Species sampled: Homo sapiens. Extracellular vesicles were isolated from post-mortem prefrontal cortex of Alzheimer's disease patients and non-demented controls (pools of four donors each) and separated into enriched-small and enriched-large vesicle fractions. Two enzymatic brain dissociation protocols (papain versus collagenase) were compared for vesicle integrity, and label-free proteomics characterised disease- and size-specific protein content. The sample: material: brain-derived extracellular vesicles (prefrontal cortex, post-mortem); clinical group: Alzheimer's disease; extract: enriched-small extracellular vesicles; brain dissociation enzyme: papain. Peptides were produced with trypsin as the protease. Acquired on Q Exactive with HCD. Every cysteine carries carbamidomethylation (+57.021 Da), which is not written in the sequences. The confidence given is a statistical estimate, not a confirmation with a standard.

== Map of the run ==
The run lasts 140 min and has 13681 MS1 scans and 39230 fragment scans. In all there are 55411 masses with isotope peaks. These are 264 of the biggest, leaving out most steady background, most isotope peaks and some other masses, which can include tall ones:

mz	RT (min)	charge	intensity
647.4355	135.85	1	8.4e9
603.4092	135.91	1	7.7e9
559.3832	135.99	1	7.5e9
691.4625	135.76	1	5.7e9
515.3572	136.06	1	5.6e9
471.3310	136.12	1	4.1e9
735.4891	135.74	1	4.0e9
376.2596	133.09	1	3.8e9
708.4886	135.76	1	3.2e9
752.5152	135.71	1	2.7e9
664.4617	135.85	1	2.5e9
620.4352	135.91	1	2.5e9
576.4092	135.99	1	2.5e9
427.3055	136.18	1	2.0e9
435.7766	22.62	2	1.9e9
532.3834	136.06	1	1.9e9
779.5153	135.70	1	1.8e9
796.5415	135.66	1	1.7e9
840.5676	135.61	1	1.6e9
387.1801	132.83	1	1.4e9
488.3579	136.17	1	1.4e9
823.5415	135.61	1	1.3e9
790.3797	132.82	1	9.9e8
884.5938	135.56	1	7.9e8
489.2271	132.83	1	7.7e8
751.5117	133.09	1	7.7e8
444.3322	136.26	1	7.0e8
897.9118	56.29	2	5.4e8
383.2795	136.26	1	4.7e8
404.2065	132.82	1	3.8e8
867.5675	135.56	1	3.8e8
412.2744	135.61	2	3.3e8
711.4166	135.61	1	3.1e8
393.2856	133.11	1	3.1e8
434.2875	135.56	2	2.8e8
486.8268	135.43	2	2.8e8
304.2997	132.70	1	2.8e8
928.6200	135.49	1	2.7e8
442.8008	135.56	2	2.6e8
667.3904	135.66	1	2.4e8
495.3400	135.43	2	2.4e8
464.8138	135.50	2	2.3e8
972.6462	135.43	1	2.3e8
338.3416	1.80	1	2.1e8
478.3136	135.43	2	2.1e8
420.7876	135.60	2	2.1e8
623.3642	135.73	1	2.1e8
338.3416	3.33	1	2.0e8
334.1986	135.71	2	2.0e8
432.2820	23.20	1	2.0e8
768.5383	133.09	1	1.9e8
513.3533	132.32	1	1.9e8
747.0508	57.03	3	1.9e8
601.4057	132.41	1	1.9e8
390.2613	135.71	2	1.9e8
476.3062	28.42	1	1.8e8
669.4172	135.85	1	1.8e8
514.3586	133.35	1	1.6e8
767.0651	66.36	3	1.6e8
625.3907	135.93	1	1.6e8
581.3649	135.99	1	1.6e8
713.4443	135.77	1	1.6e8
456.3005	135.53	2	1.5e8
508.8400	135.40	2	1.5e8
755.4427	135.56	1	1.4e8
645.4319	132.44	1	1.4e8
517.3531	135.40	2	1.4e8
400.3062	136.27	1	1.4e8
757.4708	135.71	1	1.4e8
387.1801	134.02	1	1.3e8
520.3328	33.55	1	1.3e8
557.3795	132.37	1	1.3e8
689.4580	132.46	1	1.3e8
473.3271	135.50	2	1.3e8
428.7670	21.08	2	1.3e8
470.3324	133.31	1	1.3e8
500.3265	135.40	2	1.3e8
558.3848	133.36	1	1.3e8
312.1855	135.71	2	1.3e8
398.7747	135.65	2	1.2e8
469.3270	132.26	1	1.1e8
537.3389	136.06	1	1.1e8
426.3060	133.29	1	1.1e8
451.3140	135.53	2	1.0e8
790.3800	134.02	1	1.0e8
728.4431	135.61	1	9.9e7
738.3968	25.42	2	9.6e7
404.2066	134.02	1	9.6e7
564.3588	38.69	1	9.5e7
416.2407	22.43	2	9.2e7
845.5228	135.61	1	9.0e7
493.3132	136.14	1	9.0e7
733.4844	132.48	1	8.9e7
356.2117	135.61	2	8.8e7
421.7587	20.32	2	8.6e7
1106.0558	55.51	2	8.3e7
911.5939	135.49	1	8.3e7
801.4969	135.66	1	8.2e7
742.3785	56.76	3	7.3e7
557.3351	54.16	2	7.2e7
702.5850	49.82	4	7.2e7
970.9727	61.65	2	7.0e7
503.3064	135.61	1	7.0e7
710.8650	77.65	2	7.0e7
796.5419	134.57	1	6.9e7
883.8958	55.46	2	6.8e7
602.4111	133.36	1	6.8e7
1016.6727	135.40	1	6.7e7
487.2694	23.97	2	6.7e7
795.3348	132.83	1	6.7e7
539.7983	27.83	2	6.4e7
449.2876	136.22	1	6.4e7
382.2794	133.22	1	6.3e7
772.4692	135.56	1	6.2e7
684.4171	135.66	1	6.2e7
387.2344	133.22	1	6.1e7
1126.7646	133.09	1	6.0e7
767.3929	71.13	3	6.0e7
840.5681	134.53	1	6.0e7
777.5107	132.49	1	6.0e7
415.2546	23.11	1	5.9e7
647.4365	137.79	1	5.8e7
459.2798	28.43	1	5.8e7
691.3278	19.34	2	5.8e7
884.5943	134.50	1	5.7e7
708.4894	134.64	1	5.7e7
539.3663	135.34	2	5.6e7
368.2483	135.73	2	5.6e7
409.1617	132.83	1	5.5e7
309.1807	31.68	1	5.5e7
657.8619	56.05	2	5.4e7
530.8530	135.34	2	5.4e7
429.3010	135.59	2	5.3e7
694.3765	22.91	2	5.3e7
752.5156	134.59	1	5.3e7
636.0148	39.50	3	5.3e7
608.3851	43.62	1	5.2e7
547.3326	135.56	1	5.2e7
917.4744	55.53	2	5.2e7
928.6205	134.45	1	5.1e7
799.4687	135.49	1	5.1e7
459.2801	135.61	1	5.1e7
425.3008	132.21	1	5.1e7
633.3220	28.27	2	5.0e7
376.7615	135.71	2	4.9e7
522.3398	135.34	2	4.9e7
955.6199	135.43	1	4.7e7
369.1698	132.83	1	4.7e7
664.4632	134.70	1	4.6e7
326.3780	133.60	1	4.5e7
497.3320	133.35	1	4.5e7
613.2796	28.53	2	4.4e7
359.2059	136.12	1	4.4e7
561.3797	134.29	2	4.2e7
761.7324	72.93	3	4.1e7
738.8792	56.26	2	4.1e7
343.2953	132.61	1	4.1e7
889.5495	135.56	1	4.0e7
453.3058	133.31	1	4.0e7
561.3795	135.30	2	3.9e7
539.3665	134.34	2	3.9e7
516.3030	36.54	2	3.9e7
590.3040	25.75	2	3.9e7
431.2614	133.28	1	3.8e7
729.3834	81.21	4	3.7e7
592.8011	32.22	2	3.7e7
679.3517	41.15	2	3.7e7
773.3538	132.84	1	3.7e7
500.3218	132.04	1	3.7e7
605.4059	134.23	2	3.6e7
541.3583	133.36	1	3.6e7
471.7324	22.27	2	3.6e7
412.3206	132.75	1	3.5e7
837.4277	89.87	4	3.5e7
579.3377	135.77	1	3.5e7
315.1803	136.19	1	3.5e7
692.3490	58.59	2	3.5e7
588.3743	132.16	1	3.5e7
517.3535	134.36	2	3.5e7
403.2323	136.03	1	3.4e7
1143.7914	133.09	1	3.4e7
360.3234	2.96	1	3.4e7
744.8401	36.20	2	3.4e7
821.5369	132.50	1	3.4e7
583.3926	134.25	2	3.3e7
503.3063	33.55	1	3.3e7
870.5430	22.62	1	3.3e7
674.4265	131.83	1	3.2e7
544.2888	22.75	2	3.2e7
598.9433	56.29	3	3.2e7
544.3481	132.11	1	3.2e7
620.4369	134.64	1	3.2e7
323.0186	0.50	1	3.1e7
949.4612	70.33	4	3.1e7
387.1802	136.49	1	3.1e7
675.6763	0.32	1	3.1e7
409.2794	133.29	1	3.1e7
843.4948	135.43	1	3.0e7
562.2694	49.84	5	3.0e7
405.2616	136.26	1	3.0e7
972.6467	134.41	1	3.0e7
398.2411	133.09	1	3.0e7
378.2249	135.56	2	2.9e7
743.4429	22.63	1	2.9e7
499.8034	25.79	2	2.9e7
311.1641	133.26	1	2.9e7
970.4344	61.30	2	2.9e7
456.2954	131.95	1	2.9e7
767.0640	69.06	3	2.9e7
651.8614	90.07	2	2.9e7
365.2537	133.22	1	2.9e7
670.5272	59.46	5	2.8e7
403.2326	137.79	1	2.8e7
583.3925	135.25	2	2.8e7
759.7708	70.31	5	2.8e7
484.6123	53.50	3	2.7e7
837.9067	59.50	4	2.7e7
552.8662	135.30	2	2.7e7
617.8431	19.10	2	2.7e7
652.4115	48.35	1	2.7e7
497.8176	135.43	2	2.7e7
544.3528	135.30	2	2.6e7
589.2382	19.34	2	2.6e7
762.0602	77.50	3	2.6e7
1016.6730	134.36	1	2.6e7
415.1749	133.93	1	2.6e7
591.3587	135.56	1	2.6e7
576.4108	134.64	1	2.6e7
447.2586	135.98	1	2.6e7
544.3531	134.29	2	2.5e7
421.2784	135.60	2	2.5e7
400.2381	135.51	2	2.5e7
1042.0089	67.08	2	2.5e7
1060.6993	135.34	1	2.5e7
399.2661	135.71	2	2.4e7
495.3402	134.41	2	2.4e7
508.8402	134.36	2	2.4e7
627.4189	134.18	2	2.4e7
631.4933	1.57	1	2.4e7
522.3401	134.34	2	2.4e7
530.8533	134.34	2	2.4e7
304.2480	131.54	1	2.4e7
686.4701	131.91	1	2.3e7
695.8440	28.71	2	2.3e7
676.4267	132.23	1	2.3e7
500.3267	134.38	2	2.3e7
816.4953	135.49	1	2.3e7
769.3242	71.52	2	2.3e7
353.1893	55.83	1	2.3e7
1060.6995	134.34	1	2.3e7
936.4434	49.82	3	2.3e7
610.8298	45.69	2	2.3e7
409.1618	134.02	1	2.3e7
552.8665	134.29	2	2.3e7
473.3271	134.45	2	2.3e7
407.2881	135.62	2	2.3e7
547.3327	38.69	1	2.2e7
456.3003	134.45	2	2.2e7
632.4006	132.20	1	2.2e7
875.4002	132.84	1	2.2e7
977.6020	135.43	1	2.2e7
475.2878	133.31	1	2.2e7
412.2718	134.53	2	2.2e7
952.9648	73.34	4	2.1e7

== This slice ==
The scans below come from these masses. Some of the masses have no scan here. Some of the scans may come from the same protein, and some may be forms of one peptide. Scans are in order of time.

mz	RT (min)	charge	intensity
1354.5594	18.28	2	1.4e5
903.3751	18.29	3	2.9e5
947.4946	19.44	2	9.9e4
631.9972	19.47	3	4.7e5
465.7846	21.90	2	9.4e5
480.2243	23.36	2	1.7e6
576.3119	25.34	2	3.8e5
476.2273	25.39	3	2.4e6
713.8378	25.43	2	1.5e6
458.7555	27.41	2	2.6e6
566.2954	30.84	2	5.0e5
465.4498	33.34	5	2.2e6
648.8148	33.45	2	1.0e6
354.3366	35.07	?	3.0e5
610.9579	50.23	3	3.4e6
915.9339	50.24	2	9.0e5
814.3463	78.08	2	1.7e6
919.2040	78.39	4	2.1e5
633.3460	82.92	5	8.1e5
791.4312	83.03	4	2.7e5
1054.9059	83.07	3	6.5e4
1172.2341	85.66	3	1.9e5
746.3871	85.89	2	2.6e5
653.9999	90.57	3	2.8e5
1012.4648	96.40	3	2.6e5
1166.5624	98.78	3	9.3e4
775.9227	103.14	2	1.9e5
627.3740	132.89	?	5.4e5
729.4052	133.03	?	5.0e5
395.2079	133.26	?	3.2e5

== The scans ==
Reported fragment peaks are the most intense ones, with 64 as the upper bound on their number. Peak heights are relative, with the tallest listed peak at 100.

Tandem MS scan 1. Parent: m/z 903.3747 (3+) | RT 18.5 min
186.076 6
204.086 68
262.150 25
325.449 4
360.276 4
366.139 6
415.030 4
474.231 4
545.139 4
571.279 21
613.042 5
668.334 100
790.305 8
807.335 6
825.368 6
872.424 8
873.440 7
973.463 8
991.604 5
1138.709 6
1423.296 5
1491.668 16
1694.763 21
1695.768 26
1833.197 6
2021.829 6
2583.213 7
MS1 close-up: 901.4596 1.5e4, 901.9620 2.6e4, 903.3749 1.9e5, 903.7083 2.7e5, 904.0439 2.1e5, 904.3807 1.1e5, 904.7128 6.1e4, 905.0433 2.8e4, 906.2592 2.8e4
Fragment matches:
* 186.076 = HexNAc-H2O
* 204.086 = HexNAc
* 262.150 = y2
* 366.139 = HexHexNAc
* 474.231 = y4
* 571.279 = y5
* 668.334 = y6
* 807.335 = b7-NH3
* 872.424 = y8
* 973.463 = y9
* 1491.668 = Y0
* 1694.763 = Y1
* 1695.768 = Y1 iso1
Putative IDs:
1) FEN(HexNAc2Hex5)QTGFPPPDSR, probability 90%

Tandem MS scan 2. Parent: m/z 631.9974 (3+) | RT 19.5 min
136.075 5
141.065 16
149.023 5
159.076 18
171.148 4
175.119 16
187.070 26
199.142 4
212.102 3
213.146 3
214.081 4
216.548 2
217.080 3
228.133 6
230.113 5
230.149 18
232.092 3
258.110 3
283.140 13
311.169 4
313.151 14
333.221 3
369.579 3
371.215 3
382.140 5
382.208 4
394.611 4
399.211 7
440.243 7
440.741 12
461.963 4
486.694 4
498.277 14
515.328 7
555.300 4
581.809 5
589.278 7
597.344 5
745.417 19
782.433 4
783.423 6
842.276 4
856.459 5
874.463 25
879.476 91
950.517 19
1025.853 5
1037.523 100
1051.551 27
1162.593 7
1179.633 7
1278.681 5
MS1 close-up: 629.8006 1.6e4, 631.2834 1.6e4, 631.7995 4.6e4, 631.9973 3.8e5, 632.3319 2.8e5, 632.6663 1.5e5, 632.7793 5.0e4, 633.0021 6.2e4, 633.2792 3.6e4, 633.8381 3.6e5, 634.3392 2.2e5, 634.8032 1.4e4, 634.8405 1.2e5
Fragment matches:
* 159.076 = a2
* 171.148 = internal-VV-CO
* 175.119 = y1
* 187.070 = b2
* 199.142 = internal-VV
* 212.102 = internal-QT-H2O
* 214.081 = internal-SGS-H2O
* 217.080 = internal-ES
* 228.133 = internal-VQ
* 230.113 = internal-QT
* 232.092 = internal-SGS
* 283.140 = internal-PGQ
* 382.208 = internal-PGQV
* 399.211 = y3
* 440.243 = y8²⁺
* 498.277 = y4
* 581.809 = y11-NH3²⁺
* 597.344 = y5
* 782.433 = y7
* 879.476 = y8
* 950.517 = y9
* 1051.551 = y10
* 1162.593 = y11-NH3
* 1179.633 = y11
* 1278.681 = y12
Putative IDs:
1) GESGSVVVQTAPGQVVSHR, probability 99%

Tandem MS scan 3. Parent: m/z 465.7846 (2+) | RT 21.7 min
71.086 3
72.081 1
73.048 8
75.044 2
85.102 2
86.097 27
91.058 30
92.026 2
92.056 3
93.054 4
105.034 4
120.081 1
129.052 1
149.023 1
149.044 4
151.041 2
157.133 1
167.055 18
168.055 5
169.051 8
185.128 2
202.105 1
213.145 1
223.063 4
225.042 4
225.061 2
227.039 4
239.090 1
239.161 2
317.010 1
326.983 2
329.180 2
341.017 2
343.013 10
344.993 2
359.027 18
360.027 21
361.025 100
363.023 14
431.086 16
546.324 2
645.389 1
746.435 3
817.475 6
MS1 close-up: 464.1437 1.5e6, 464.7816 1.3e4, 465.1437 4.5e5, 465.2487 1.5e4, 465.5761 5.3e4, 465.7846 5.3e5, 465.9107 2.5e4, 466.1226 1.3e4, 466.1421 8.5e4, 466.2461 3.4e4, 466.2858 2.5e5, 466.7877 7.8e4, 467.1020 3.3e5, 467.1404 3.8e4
Fragment matches:
* 72.081 = Imm-V
* 86.097 = Imm-L/I
* 157.133 = a2
* 185.128 = b2
* 645.389 = y6
* 746.435 = y7
* 817.475 = y8
Putative IDs:
1) LATKSSPVK, probability 90%

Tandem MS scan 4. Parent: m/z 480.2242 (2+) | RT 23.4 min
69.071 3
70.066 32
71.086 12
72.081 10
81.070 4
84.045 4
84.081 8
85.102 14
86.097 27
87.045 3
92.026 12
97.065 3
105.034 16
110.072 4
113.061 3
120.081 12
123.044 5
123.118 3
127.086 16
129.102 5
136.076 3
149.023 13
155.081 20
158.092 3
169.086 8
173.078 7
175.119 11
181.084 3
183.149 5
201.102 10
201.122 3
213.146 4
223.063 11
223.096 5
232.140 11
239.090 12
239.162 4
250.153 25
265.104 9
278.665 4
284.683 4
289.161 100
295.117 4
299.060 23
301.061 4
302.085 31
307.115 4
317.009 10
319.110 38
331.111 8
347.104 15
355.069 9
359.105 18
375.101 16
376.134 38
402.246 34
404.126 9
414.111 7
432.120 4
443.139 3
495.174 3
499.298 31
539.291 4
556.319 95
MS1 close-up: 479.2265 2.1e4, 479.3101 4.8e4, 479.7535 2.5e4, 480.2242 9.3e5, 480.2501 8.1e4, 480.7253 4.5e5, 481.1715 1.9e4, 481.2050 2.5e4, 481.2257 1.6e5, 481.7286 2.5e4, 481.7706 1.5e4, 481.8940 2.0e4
Fragment matches:
* 70.066 = Imm-P
* 86.097 = Imm-L/I
* 158.092 = y1-NH3
* 175.119 = y1
* 232.140 = y2
* 278.665 = y6²⁺
* 289.161 = y3
* 319.110 = a3
* 347.104 = b3
* 404.126 = b4
* 539.291 = y6-NH3
* 556.319 = y6
Putative IDs:
1) DCAGPLGGGR, probability 75%

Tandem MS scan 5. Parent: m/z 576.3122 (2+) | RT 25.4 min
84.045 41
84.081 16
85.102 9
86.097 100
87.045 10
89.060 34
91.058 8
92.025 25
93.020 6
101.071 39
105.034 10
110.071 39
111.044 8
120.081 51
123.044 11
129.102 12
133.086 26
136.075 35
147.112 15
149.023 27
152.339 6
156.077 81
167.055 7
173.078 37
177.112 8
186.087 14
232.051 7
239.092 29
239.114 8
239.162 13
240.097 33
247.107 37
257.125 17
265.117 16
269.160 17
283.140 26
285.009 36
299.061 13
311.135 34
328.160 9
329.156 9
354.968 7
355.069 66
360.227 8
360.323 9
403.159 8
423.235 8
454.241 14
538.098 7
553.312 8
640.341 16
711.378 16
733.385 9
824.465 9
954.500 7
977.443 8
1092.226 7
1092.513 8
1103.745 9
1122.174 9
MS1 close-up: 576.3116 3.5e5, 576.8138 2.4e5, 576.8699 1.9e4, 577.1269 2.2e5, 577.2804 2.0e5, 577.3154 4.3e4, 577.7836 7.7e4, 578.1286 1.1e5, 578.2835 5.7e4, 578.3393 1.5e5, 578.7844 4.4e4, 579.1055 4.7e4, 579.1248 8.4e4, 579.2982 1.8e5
Fragment matches:
* 84.045 = Imm-Q-NH3
* 86.097 = Imm-L/I
* 101.071 = a1
* 110.071 = Imm-H
* 156.077 = y1
* 186.087 = b2
* 239.114 = b3-H2O
* 240.097 = b3-NH3
* 257.125 = b3
* 269.160 = y2
* 311.135 = b4-NH3
* 328.160 = b4
* 423.235 = b5-H2O
* 454.241 = y4
* 553.312 = y5
* 640.341 = y6
* 711.378 = y7
* 824.465 = y8
Putative IDs:
1) QGAALASVGQLH, probability 99%

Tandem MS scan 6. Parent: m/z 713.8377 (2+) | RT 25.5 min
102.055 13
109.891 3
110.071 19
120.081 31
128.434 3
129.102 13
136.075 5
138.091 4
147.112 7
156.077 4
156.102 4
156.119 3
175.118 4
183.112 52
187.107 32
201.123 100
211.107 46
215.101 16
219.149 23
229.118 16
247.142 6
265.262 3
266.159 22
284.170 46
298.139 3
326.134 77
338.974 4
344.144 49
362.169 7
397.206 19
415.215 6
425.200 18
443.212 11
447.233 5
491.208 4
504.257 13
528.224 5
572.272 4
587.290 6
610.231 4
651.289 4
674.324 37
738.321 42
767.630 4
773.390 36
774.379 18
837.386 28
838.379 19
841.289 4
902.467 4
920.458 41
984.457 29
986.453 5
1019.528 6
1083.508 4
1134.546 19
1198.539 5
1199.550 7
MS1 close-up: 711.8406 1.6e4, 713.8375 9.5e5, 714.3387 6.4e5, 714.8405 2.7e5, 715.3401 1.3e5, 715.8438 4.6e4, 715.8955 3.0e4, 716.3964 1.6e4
Fragment matches:
* 102.055 = a1
* 110.071 = Imm-H
* 120.081 = Imm-F
* 129.102 = y1-H2O
* 136.075 = Imm-Y
* 147.112 = y1
* 187.107 = internal-VS
* 201.123 = a2
* 211.107 = b2-H2O
* 215.101 = internal-VD
* 219.149 = internal-VF-CO
* 229.118 = b2
* 247.142 = internal-VF
* 266.159 = y2-H2O
* 284.170 = y2
* 326.134 = b3-H2O
* 344.144 = b3
* 362.169 = internal-DVF
* 415.215 = a4
* 425.200 = b4-H2O
* 443.212 = b4
* 447.233 = y3
* 504.257 = y4
* 572.272 = b5-H2O
* 587.290 = y5-CH4SO
* 651.289 = y5
* 674.324 = y6-CH4SO
* 738.321 = y6
* 773.390 = y7-CH4SO
* 837.386 = y7
* 920.458 = y8-CH4SO
* 984.457 = y8
* 1019.528 = y9-CH4SO
* 1134.546 = y10-CH4SO
* 1198.539 = y10
* 1199.550 = y10 iso1
Putative IDs:
1) EVDVFVSM(ox)GYHK, probability 99%

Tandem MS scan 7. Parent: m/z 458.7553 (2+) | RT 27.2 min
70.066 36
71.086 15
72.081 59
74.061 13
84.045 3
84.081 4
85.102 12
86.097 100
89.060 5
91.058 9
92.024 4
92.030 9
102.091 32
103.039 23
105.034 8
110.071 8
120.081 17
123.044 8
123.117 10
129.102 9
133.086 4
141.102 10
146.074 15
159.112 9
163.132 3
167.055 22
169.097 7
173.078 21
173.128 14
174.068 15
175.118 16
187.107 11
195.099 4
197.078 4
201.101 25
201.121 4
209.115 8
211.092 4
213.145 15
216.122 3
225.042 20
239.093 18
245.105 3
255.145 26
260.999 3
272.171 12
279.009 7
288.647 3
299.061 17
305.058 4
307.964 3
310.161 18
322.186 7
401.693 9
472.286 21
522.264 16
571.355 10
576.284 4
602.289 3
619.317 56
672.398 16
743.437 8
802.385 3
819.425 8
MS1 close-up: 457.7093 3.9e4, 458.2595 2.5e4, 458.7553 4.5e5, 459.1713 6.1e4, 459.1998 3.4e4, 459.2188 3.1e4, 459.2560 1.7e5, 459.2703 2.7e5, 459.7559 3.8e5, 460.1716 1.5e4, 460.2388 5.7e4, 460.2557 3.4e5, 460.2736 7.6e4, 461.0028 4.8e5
Fragment matches:
* 70.066 = Imm-P
* 72.081 = Imm-V
* 84.081 = Imm-K-NH3
* 86.097 = Imm-L/I
* 175.118 = y1
* 255.145 = y2-NH3
* 272.171 = y2
* 472.286 = y4
* 571.355 = y5
Putative IDs:
1) KCGVISPR, probability 50%

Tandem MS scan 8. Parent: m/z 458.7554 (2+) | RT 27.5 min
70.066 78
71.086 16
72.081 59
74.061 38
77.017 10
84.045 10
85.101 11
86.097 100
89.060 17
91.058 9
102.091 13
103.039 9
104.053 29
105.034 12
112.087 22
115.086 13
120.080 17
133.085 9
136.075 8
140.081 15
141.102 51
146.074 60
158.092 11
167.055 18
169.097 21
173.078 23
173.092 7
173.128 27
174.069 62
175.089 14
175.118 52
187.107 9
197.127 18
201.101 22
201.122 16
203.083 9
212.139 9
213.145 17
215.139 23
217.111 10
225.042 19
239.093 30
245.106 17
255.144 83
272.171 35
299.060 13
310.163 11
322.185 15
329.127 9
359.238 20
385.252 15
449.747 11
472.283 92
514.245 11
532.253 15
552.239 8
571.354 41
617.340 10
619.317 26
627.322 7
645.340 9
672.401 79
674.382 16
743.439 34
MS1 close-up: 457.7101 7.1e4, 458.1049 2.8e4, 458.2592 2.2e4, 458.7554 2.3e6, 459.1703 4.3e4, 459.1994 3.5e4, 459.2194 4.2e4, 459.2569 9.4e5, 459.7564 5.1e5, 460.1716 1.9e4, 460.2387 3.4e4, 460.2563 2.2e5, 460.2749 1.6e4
Fragment matches:
* 70.066 = Imm-P
* 72.081 = Imm-V
* 86.097 = Imm-L/I
* 112.087 = Imm-R-NH3
* 158.092 = y1-NH3
* 175.118 = y1
* 255.144 = y2-NH3
* 272.171 = y2
* 329.127 = b3-NH3
* 449.747 = prec-H2O²⁺
* 472.283 = y4
* 571.354 = y5
* 617.340 = a6
* 627.322 = b6-H2O
* 645.340 = b6
Putative IDs:
1) KCGVISPR, probability 75%
2) KCGVSIPR, probability 10%

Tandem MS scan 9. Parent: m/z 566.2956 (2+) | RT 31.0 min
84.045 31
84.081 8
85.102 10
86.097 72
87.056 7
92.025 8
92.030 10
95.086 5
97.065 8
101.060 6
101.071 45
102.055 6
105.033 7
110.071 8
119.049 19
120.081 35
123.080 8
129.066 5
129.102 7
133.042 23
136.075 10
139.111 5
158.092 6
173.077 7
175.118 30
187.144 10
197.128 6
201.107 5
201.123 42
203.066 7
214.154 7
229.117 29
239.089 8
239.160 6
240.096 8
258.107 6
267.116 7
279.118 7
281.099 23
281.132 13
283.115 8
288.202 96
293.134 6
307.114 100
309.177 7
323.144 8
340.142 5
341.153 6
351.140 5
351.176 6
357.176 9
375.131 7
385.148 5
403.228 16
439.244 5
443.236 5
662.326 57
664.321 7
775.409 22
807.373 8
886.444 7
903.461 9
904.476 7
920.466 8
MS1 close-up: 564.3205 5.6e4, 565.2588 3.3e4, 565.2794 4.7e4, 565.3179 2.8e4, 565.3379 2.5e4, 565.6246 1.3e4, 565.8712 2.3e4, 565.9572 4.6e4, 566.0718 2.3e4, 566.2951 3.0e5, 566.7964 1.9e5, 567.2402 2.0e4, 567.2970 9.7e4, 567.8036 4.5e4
Fragment matches:
* 84.045 = Imm-E-H2O
* 86.097 = Imm-L/I
* 101.071 = Imm-Q
* 102.055 = Imm-E
* 133.042 = Imm-C(cam)
* 158.092 = y1-NH3
* 175.118 = y1
* 201.123 = a2
* 229.117 = b2
* 240.096 = internal-EQ-H2O
* 258.107 = internal-EQ
* 288.202 = y2
* 357.176 = b3
* 375.131 = internal-CVD
* 403.228 = y3
* 443.236 = y7-H2O²⁺
* 662.326 = y5
* 775.409 = y6
* 886.444 = y7-NH3
* 903.461 = y7
Putative IDs:
1) VEQICVDIR, probability 99%

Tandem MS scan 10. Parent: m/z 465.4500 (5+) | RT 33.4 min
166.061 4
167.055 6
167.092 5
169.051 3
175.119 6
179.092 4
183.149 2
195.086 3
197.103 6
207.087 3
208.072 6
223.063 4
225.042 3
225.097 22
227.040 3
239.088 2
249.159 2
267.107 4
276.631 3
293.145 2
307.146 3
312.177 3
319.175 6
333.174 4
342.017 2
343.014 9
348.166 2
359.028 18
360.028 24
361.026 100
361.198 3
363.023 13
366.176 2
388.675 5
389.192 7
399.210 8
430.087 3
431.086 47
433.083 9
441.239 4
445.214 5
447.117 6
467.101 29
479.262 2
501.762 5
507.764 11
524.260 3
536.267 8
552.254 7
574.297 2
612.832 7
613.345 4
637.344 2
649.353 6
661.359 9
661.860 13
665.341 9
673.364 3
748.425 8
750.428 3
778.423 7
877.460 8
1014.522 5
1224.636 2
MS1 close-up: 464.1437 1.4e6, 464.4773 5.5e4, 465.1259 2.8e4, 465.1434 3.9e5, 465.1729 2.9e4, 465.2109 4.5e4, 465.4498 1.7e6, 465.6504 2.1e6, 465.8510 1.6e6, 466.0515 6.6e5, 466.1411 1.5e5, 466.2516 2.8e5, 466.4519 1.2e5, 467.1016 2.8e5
Fragment matches:
* 441.239 = y14³⁺
* 501.762 = b8²⁺
* 612.832 = y13²⁺
* 661.359 = y14²⁺
* 661.860 = y14²⁺ iso1
* 1224.636 = y13
Putative IDs:
1) QYGFPRRPPPRGSQAAQGGPAK, probability 60%

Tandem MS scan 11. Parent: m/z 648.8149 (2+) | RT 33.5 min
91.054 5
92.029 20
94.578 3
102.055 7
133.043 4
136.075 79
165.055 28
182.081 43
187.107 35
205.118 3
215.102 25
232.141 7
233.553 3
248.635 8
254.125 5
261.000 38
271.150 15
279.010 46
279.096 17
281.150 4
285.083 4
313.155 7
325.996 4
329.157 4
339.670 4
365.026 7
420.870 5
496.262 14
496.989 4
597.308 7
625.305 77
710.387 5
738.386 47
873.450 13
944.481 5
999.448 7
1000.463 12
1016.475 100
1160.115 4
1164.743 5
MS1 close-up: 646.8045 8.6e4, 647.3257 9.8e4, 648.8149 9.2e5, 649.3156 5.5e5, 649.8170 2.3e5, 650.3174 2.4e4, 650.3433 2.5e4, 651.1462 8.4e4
Fragment matches:
* 102.055 = Imm-E
* 136.075 = Imm-Y
* 182.081 = y1
* 187.107 = internal-DV-CO
* 215.102 = internal-DV
* 254.125 = b2-NH3
* 271.150 = b2
* 279.096 = internal-YD
* 281.150 = y2
* 313.155 = b5²⁺
* 496.262 = b4
* 597.308 = a5
* 625.305 = b5
* 738.386 = b6
* 999.448 = b8-NH3
* 1016.475 = b8
Putative IDs:
1) RNPQELYDVY, probability 99%

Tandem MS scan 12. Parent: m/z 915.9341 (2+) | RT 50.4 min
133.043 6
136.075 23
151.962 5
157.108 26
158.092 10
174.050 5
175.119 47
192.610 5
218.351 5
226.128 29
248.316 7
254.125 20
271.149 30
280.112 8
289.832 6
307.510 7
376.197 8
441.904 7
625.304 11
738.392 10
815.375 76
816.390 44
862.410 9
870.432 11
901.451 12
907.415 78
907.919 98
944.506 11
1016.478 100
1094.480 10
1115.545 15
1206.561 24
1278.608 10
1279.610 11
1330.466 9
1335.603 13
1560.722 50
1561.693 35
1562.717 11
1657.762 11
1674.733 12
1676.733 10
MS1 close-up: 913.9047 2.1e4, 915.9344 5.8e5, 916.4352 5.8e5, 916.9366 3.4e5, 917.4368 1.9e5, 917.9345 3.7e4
Relative to scan 11, the neutral mass is about 534.24 Da heavier. The peaks in common include that scan's b2, b5, b6 and b8.
Fragment matches:
* 133.043 = Imm-C(cam)
* 136.075 = Imm-Y
* 157.108 = y1-H2O
* 158.092 = y1-NH3
* 175.119 = y1
* 254.125 = b2-NH3
* 271.149 = b2
* 376.197 = y3-NH3
* 625.304 = b5
* 738.392 = b6
* 901.451 = b7
* 907.415 = prec-NH3²⁺
* 907.919 = prec-NH3²⁺ iso1
* 1016.478 = b8
* 1115.545 = b9
* 1206.561 = y9
* 1278.608 = b10
* 1279.610 = b10 iso1
* 1335.603 = y10
* 1560.722 = y12
Putative IDs:
1) RNPQELYDVYCFAR, probability 99%

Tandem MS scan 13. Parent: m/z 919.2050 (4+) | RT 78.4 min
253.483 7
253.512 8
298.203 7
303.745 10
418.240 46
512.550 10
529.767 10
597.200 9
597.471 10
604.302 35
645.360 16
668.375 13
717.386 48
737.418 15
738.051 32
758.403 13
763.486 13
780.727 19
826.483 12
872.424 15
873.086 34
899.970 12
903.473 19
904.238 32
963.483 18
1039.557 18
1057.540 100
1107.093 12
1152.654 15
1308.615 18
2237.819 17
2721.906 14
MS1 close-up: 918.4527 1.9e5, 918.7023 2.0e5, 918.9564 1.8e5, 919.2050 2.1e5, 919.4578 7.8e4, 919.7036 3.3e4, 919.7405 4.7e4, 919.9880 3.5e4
Fragment matches:
* 418.240 = y4
* 604.302 = y6
* 645.360 = b13²⁺
* 668.375 = b7
* 717.386 = y7
* 737.418 = b15²⁺
* 903.473 = y8
* 1039.557 = b11
* 1057.540 = y10
* 1152.654 = b12
Putative IDs:
1) RQGAALASVGQLHLAWHEGLDQCDPGWLADGSVR isolated at M+3, probability 85%

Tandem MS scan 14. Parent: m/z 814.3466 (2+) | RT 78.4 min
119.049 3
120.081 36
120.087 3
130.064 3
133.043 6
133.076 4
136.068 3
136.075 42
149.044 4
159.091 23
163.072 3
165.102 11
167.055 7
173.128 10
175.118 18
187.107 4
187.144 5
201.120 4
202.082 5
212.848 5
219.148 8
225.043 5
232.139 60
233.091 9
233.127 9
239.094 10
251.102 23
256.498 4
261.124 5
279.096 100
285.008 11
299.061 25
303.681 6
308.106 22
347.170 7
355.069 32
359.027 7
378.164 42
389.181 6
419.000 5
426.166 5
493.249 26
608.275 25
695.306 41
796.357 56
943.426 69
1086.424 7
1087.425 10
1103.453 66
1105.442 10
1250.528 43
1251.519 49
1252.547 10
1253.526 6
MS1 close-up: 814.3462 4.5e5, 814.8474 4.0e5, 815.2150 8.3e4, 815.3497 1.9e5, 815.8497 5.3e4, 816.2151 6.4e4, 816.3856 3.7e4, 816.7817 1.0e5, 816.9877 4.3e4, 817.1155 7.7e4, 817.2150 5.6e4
Fragment matches:
* 120.081 = Imm-F
* 133.043 = Imm-C(cam)
* 136.075 = Imm-Y
* 175.118 = y1
* 202.082 = internal-SN
* 232.139 = y2
* 251.102 = a2
* 279.096 = b2
* 308.106 = internal-FC
* 347.170 = y3
* 378.164 = b3
* 608.275 = y5
* 695.306 = y6
* 796.357 = y7
* 943.426 = y8
* 1086.424 = y9-NH3
* 1087.425 = y9-NH3 iso1
* 1103.453 = y9
* 1250.528 = y10
Putative IDs:
1) YDVFCFTSNFN(deam)GR, probability 70%
2) YDVFCFTSN(deam)FNGR, probability 25%

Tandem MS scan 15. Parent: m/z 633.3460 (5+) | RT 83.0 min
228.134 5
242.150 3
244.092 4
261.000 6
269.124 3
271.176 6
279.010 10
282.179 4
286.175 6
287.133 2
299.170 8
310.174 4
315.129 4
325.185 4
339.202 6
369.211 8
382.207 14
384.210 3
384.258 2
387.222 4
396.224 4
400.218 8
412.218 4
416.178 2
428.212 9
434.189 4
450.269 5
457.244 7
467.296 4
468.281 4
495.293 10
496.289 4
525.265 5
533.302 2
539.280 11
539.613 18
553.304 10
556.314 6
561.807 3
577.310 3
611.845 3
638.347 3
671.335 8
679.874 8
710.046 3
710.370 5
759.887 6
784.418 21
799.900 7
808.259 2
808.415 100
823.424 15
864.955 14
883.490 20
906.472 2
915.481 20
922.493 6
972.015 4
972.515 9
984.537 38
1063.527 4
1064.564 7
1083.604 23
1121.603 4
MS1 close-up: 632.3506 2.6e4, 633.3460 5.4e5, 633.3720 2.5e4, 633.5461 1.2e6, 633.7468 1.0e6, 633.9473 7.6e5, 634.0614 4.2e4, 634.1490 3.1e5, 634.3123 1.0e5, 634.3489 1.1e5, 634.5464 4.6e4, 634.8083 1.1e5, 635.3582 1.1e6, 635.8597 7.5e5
Fragment matches:
* 228.134 = internal-LGG
* 242.150 = b3
* 244.092 = internal-AGD
* 282.179 = internal-APL
* 286.175 = internal-ALT
* 299.170 = internal-LQG
* 315.129 = internal-AGDA
* 339.202 = internal-PLQ
* 396.224 = internal-PLQG
* 400.218 = a5
* 428.212 = b5
* 495.293 = internal-PLQGV
* 525.265 = b6
* 539.280 = y13³⁺
* 539.613 = y13³⁺ iso1
* 553.304 = y5
* 561.807 = y9²⁺
* 638.347 = b7
* 679.874 = y11²⁺
* 710.046 = y19³⁺
* 759.887 = y12²⁺
* 799.900 = y13-NH3²⁺
* 808.415 = y13²⁺
* 823.424 = b9
* 864.955 = y14²⁺
* 906.472 = y15-H2O²⁺
* 915.481 = y15²⁺
* 922.493 = b10
* 972.015 = y16²⁺
* 972.515 = y16²⁺ iso1
* 1064.564 = y19²⁺
Putative IDs:
1) IAGDAPLQGVLGGALTIPCHVHYLRPPPSR, probability 99%

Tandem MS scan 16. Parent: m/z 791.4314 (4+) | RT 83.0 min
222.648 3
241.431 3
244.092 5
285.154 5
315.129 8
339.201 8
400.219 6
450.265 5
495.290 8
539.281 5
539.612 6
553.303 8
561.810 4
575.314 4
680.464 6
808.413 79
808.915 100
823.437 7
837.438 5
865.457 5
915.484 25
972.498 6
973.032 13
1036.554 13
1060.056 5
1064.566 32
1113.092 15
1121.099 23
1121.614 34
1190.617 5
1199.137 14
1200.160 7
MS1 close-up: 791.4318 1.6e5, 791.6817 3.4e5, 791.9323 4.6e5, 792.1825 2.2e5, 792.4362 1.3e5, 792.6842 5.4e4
The same neutral mass as scan 15, in a different charge state and at about the same time. The peaks in common include that scan's b9, y5, y9²⁺, y13²⁺, y13³⁺, y15²⁺ and y19²⁺.
Fragment matches:
* 244.092 = internal-AGD
* 285.154 = internal-QGV
* 315.129 = internal-AGDA
* 339.201 = internal-PLQ
* 495.290 = internal-PLQGV
* 539.281 = y13³⁺
* 539.612 = y13³⁺ iso1
* 553.303 = y5
* 561.810 = y9²⁺
* 808.413 = y13²⁺
* 808.915 = y13²⁺ iso1
* 823.437 = b9
* 915.484 = y15²⁺
* 1064.566 = y19²⁺
* 1121.099 = y20²⁺
* 1190.617 = y22-NH3²⁺
* 1199.137 = y22²⁺
Putative IDs:
1) IAGDAPLQGVLGGALTIPCHVHYLRPPPSR, probability 90%

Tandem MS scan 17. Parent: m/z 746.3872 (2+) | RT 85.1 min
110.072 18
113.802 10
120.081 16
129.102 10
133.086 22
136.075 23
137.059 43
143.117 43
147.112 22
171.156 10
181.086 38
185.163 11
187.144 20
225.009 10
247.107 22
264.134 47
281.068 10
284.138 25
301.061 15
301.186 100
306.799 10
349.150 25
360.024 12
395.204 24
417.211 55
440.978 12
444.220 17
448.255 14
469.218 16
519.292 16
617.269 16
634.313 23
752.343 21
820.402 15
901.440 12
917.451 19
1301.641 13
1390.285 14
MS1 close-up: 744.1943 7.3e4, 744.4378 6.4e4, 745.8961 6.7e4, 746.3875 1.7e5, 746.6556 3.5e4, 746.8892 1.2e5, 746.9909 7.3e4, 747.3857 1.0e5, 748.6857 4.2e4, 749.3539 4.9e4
Fragment matches:
* 120.081 = Imm-F
* 129.102 = y1-H2O
* 136.075 = Imm-Y
* 147.112 = y1
* 264.134 = a2
* 301.186 = y3
* 349.150 = b3
* 444.220 = b4-H2O
* 448.255 = y4
* 519.292 = y5
* 617.269 = internal-PWN(deam)AF
* 634.313 = y6
* 820.402 = y7
* 917.451 = y8
Putative IDs:
1) QYGIIPWN(deam)AFPGK, probability 99%

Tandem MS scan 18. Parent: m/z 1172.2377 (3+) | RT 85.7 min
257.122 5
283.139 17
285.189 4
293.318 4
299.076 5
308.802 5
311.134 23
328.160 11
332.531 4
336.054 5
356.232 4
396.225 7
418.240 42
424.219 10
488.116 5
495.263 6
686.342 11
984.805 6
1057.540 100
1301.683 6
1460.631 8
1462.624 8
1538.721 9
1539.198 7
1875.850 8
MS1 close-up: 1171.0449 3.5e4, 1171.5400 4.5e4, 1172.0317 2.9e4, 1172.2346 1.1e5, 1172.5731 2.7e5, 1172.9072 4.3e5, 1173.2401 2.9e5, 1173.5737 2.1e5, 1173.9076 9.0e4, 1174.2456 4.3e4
Fragment matches:
* 257.122 = b3
* 311.134 = b4-NH3
* 328.160 = b4
* 418.240 = y4
* 424.219 = b5-NH3
* 1057.540 = y10
Putative IDs:
1) QGAALASVGQLHLAWHEGLDQCDPGWLADGSVR, probability 60%

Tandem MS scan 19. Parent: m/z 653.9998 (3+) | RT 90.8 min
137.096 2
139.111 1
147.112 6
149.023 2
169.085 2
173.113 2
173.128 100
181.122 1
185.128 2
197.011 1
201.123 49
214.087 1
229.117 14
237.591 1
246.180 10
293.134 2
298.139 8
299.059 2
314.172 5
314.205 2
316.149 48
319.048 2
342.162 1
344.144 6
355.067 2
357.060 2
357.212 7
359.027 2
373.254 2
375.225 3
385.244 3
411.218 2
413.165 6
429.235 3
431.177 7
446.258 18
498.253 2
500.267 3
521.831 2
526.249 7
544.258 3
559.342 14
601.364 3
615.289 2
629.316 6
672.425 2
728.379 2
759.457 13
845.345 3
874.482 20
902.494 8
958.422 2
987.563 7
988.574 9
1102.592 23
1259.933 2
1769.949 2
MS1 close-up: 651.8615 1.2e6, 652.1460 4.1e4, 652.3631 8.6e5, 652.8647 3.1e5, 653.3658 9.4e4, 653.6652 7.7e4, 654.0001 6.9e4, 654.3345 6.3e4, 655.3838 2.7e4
Fragment matches:
* 147.112 = y1
* 246.180 = y2
* 298.139 = internal-LDS-H2O
* 314.205 = internal-SII
* 316.149 = internal-LDS
* 344.144 = internal-DLD
* 357.212 = y3-H2O
* 375.225 = y3
* 385.244 = internal-SIIA
* 429.235 = y4-NH3
* 431.177 = internal-DLDS
* 446.258 = y4
* 559.342 = y5
* 672.425 = y6
* 759.457 = y7
* 874.482 = y8
* 987.563 = y9
* 988.574 = y9 iso1
* 1102.592 = y10
Putative IDs:
1) MDNNRNLDLDSIIAEVK, probability 99%

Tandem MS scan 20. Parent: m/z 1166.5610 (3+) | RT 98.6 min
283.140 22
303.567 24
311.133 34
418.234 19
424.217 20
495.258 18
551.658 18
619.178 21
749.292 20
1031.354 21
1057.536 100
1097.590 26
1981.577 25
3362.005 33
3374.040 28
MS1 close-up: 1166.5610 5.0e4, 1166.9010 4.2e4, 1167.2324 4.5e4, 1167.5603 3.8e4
Fragment matches:
* 283.140 = a4
* 311.133 = b4
* 418.234 = y4
* 424.217 = b5
* 495.258 = b6
* 1057.536 = y10
Putative IDs:
1) (pyro)-QGAALASVGQLHLAWHEGLDQCDPGWLADGSVR, probability 60%

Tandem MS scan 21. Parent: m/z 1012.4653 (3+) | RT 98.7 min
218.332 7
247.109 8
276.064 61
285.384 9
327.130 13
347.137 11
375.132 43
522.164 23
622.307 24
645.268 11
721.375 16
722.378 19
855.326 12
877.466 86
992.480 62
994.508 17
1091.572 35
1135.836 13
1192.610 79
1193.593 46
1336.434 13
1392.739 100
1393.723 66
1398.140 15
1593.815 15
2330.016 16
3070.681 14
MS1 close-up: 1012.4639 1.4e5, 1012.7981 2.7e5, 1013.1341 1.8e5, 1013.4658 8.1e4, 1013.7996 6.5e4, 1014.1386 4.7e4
Fragment matches:
* 247.109 = internal-VM(ox)
* 276.064 = b2
* 347.137 = a3
* 375.132 = b3
* 522.164 = b4
* 622.307 = y4
* 721.375 = y5
* 855.326 = b7
* 877.466 = y7
* 992.480 = y8
* 1091.572 = y9
* 1192.610 = y10
* 1392.739 = y12
Putative IDs:
1) CDVM(ox)YGIEDTQDTVSLTVDGVVFHYR, probability 90%

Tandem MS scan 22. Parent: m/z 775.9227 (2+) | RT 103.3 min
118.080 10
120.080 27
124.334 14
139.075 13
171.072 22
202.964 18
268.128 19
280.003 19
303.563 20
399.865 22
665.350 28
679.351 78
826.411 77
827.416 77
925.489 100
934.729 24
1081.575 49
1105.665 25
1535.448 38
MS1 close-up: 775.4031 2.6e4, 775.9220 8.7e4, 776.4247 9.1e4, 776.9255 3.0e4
Fragment matches:
* 120.080 = Imm-F
* 679.351 = y5
* 826.411 = y6
* 827.416 = y6 iso1
* 925.489 = y7
* 1081.575 = y9
Putative IDs:
1) LDLQGVVFPYFPR, probability 90%

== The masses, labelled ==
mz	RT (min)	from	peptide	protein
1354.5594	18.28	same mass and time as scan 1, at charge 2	FEN(HexNAc2Hex5)QTGFPPPDSR	VCAN
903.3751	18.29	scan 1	FEN(HexNAc2Hex5)QTGFPPPDSR	VCAN
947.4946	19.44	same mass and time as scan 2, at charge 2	GESGSVVVQTAPGQVVSHR	HAPLN4
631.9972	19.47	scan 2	GESGSVVVQTAPGQVVSHR	HAPLN4
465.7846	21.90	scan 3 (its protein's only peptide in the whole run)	LATKSSPVK	LIG3 (rests on one peptide)
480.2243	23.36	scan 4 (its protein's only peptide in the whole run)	DCAGPLGGGR (uncertain)	PRICKLE4, if the peptide is right (rests on one peptide)
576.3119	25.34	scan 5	QGAALASVGQLH	NCAN
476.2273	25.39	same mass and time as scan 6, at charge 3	EVDVFVSM(ox)GYHK	HAPLN1
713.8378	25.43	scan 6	EVDVFVSM(ox)GYHK	HAPLN1
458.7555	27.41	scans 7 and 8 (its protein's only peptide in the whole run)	KCGVISPR (uncertain)	RPS15A, if the peptide is right (rests on one peptide)
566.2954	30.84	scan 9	VEQICVDIR	GPM6B (or a close relative)
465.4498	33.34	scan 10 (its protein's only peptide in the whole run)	QYGFPRRPPPRGSQAAQGGPAK (uncertain)	CAMKK1, if the peptide is right (rests on one peptide)
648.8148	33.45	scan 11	RNPQELYDVY	NCAN
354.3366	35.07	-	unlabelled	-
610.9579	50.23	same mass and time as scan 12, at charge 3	RNPQELYDVYCFAR	NCAN
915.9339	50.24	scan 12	RNPQELYDVYCFAR	NCAN
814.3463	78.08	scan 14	YDVFCFTSNFN(deam)GR (site uncertain)	HAPLN1
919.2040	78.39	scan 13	RQGAALASVGQLHLAWHEGLDQCDPGWLADGSVR isolated at M+3	NCAN
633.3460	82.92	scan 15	IAGDAPLQGVLGGALTIPCHVHYLRPPPSR	BCAN
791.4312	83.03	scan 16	IAGDAPLQGVLGGALTIPCHVHYLRPPPSR	BCAN
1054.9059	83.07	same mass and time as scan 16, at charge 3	IAGDAPLQGVLGGALTIPCHVHYLRPPPSR	BCAN
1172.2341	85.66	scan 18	QGAALASVGQLHLAWHEGLDQCDPGWLADGSVR (uncertain)	NCAN, if the peptide is right
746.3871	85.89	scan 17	QYGIIPWN(deam)AFPGK	GPM6B (or a close relative)
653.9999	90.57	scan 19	MDNNRNLDLDSIIAEVK	KRT5 (or a close relative), a contaminant
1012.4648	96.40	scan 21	CDVM(ox)YGIEDTQDTVSLTVDGVVFHYR	VCAN
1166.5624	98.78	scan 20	(pyro)-QGAALASVGQLHLAWHEGLDQCDPGWLADGSVR (uncertain)	NCAN, if the peptide is right
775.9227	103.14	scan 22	LDLQGVVFPYFPR	HAPLN1
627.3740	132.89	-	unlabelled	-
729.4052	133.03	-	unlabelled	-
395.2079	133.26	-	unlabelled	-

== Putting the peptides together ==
- Scans 1 and 21: 2 peptides of Versican core protein (VCAN, P13611). These scans cover residues 130-155 and 328-340 of its 3396 residues.
- Scans 5, 11, 12 and 13: 4 peptides of Neurocan core protein (NCAN, O14594). These scans cover residues 243-256 and 282-315 of its 1321 residues. Scans 18 and 20 may belong here too.
- Scans 6, 14 and 22: 3 peptides of Hyaluronan and proteoglycan link protein 1 (HAPLN1, P10915). These scans cover residues 91-102, 154-166 and 248-260 of its 354 residues.
- Scans 9 and 17: 2 peptides of Isoform 4 of Neuronal membrane glycoprotein M6-b (GPM6B, Q13491-4). These scans cover residues 222-243 of its 328 residues. Each could also come from a close relative.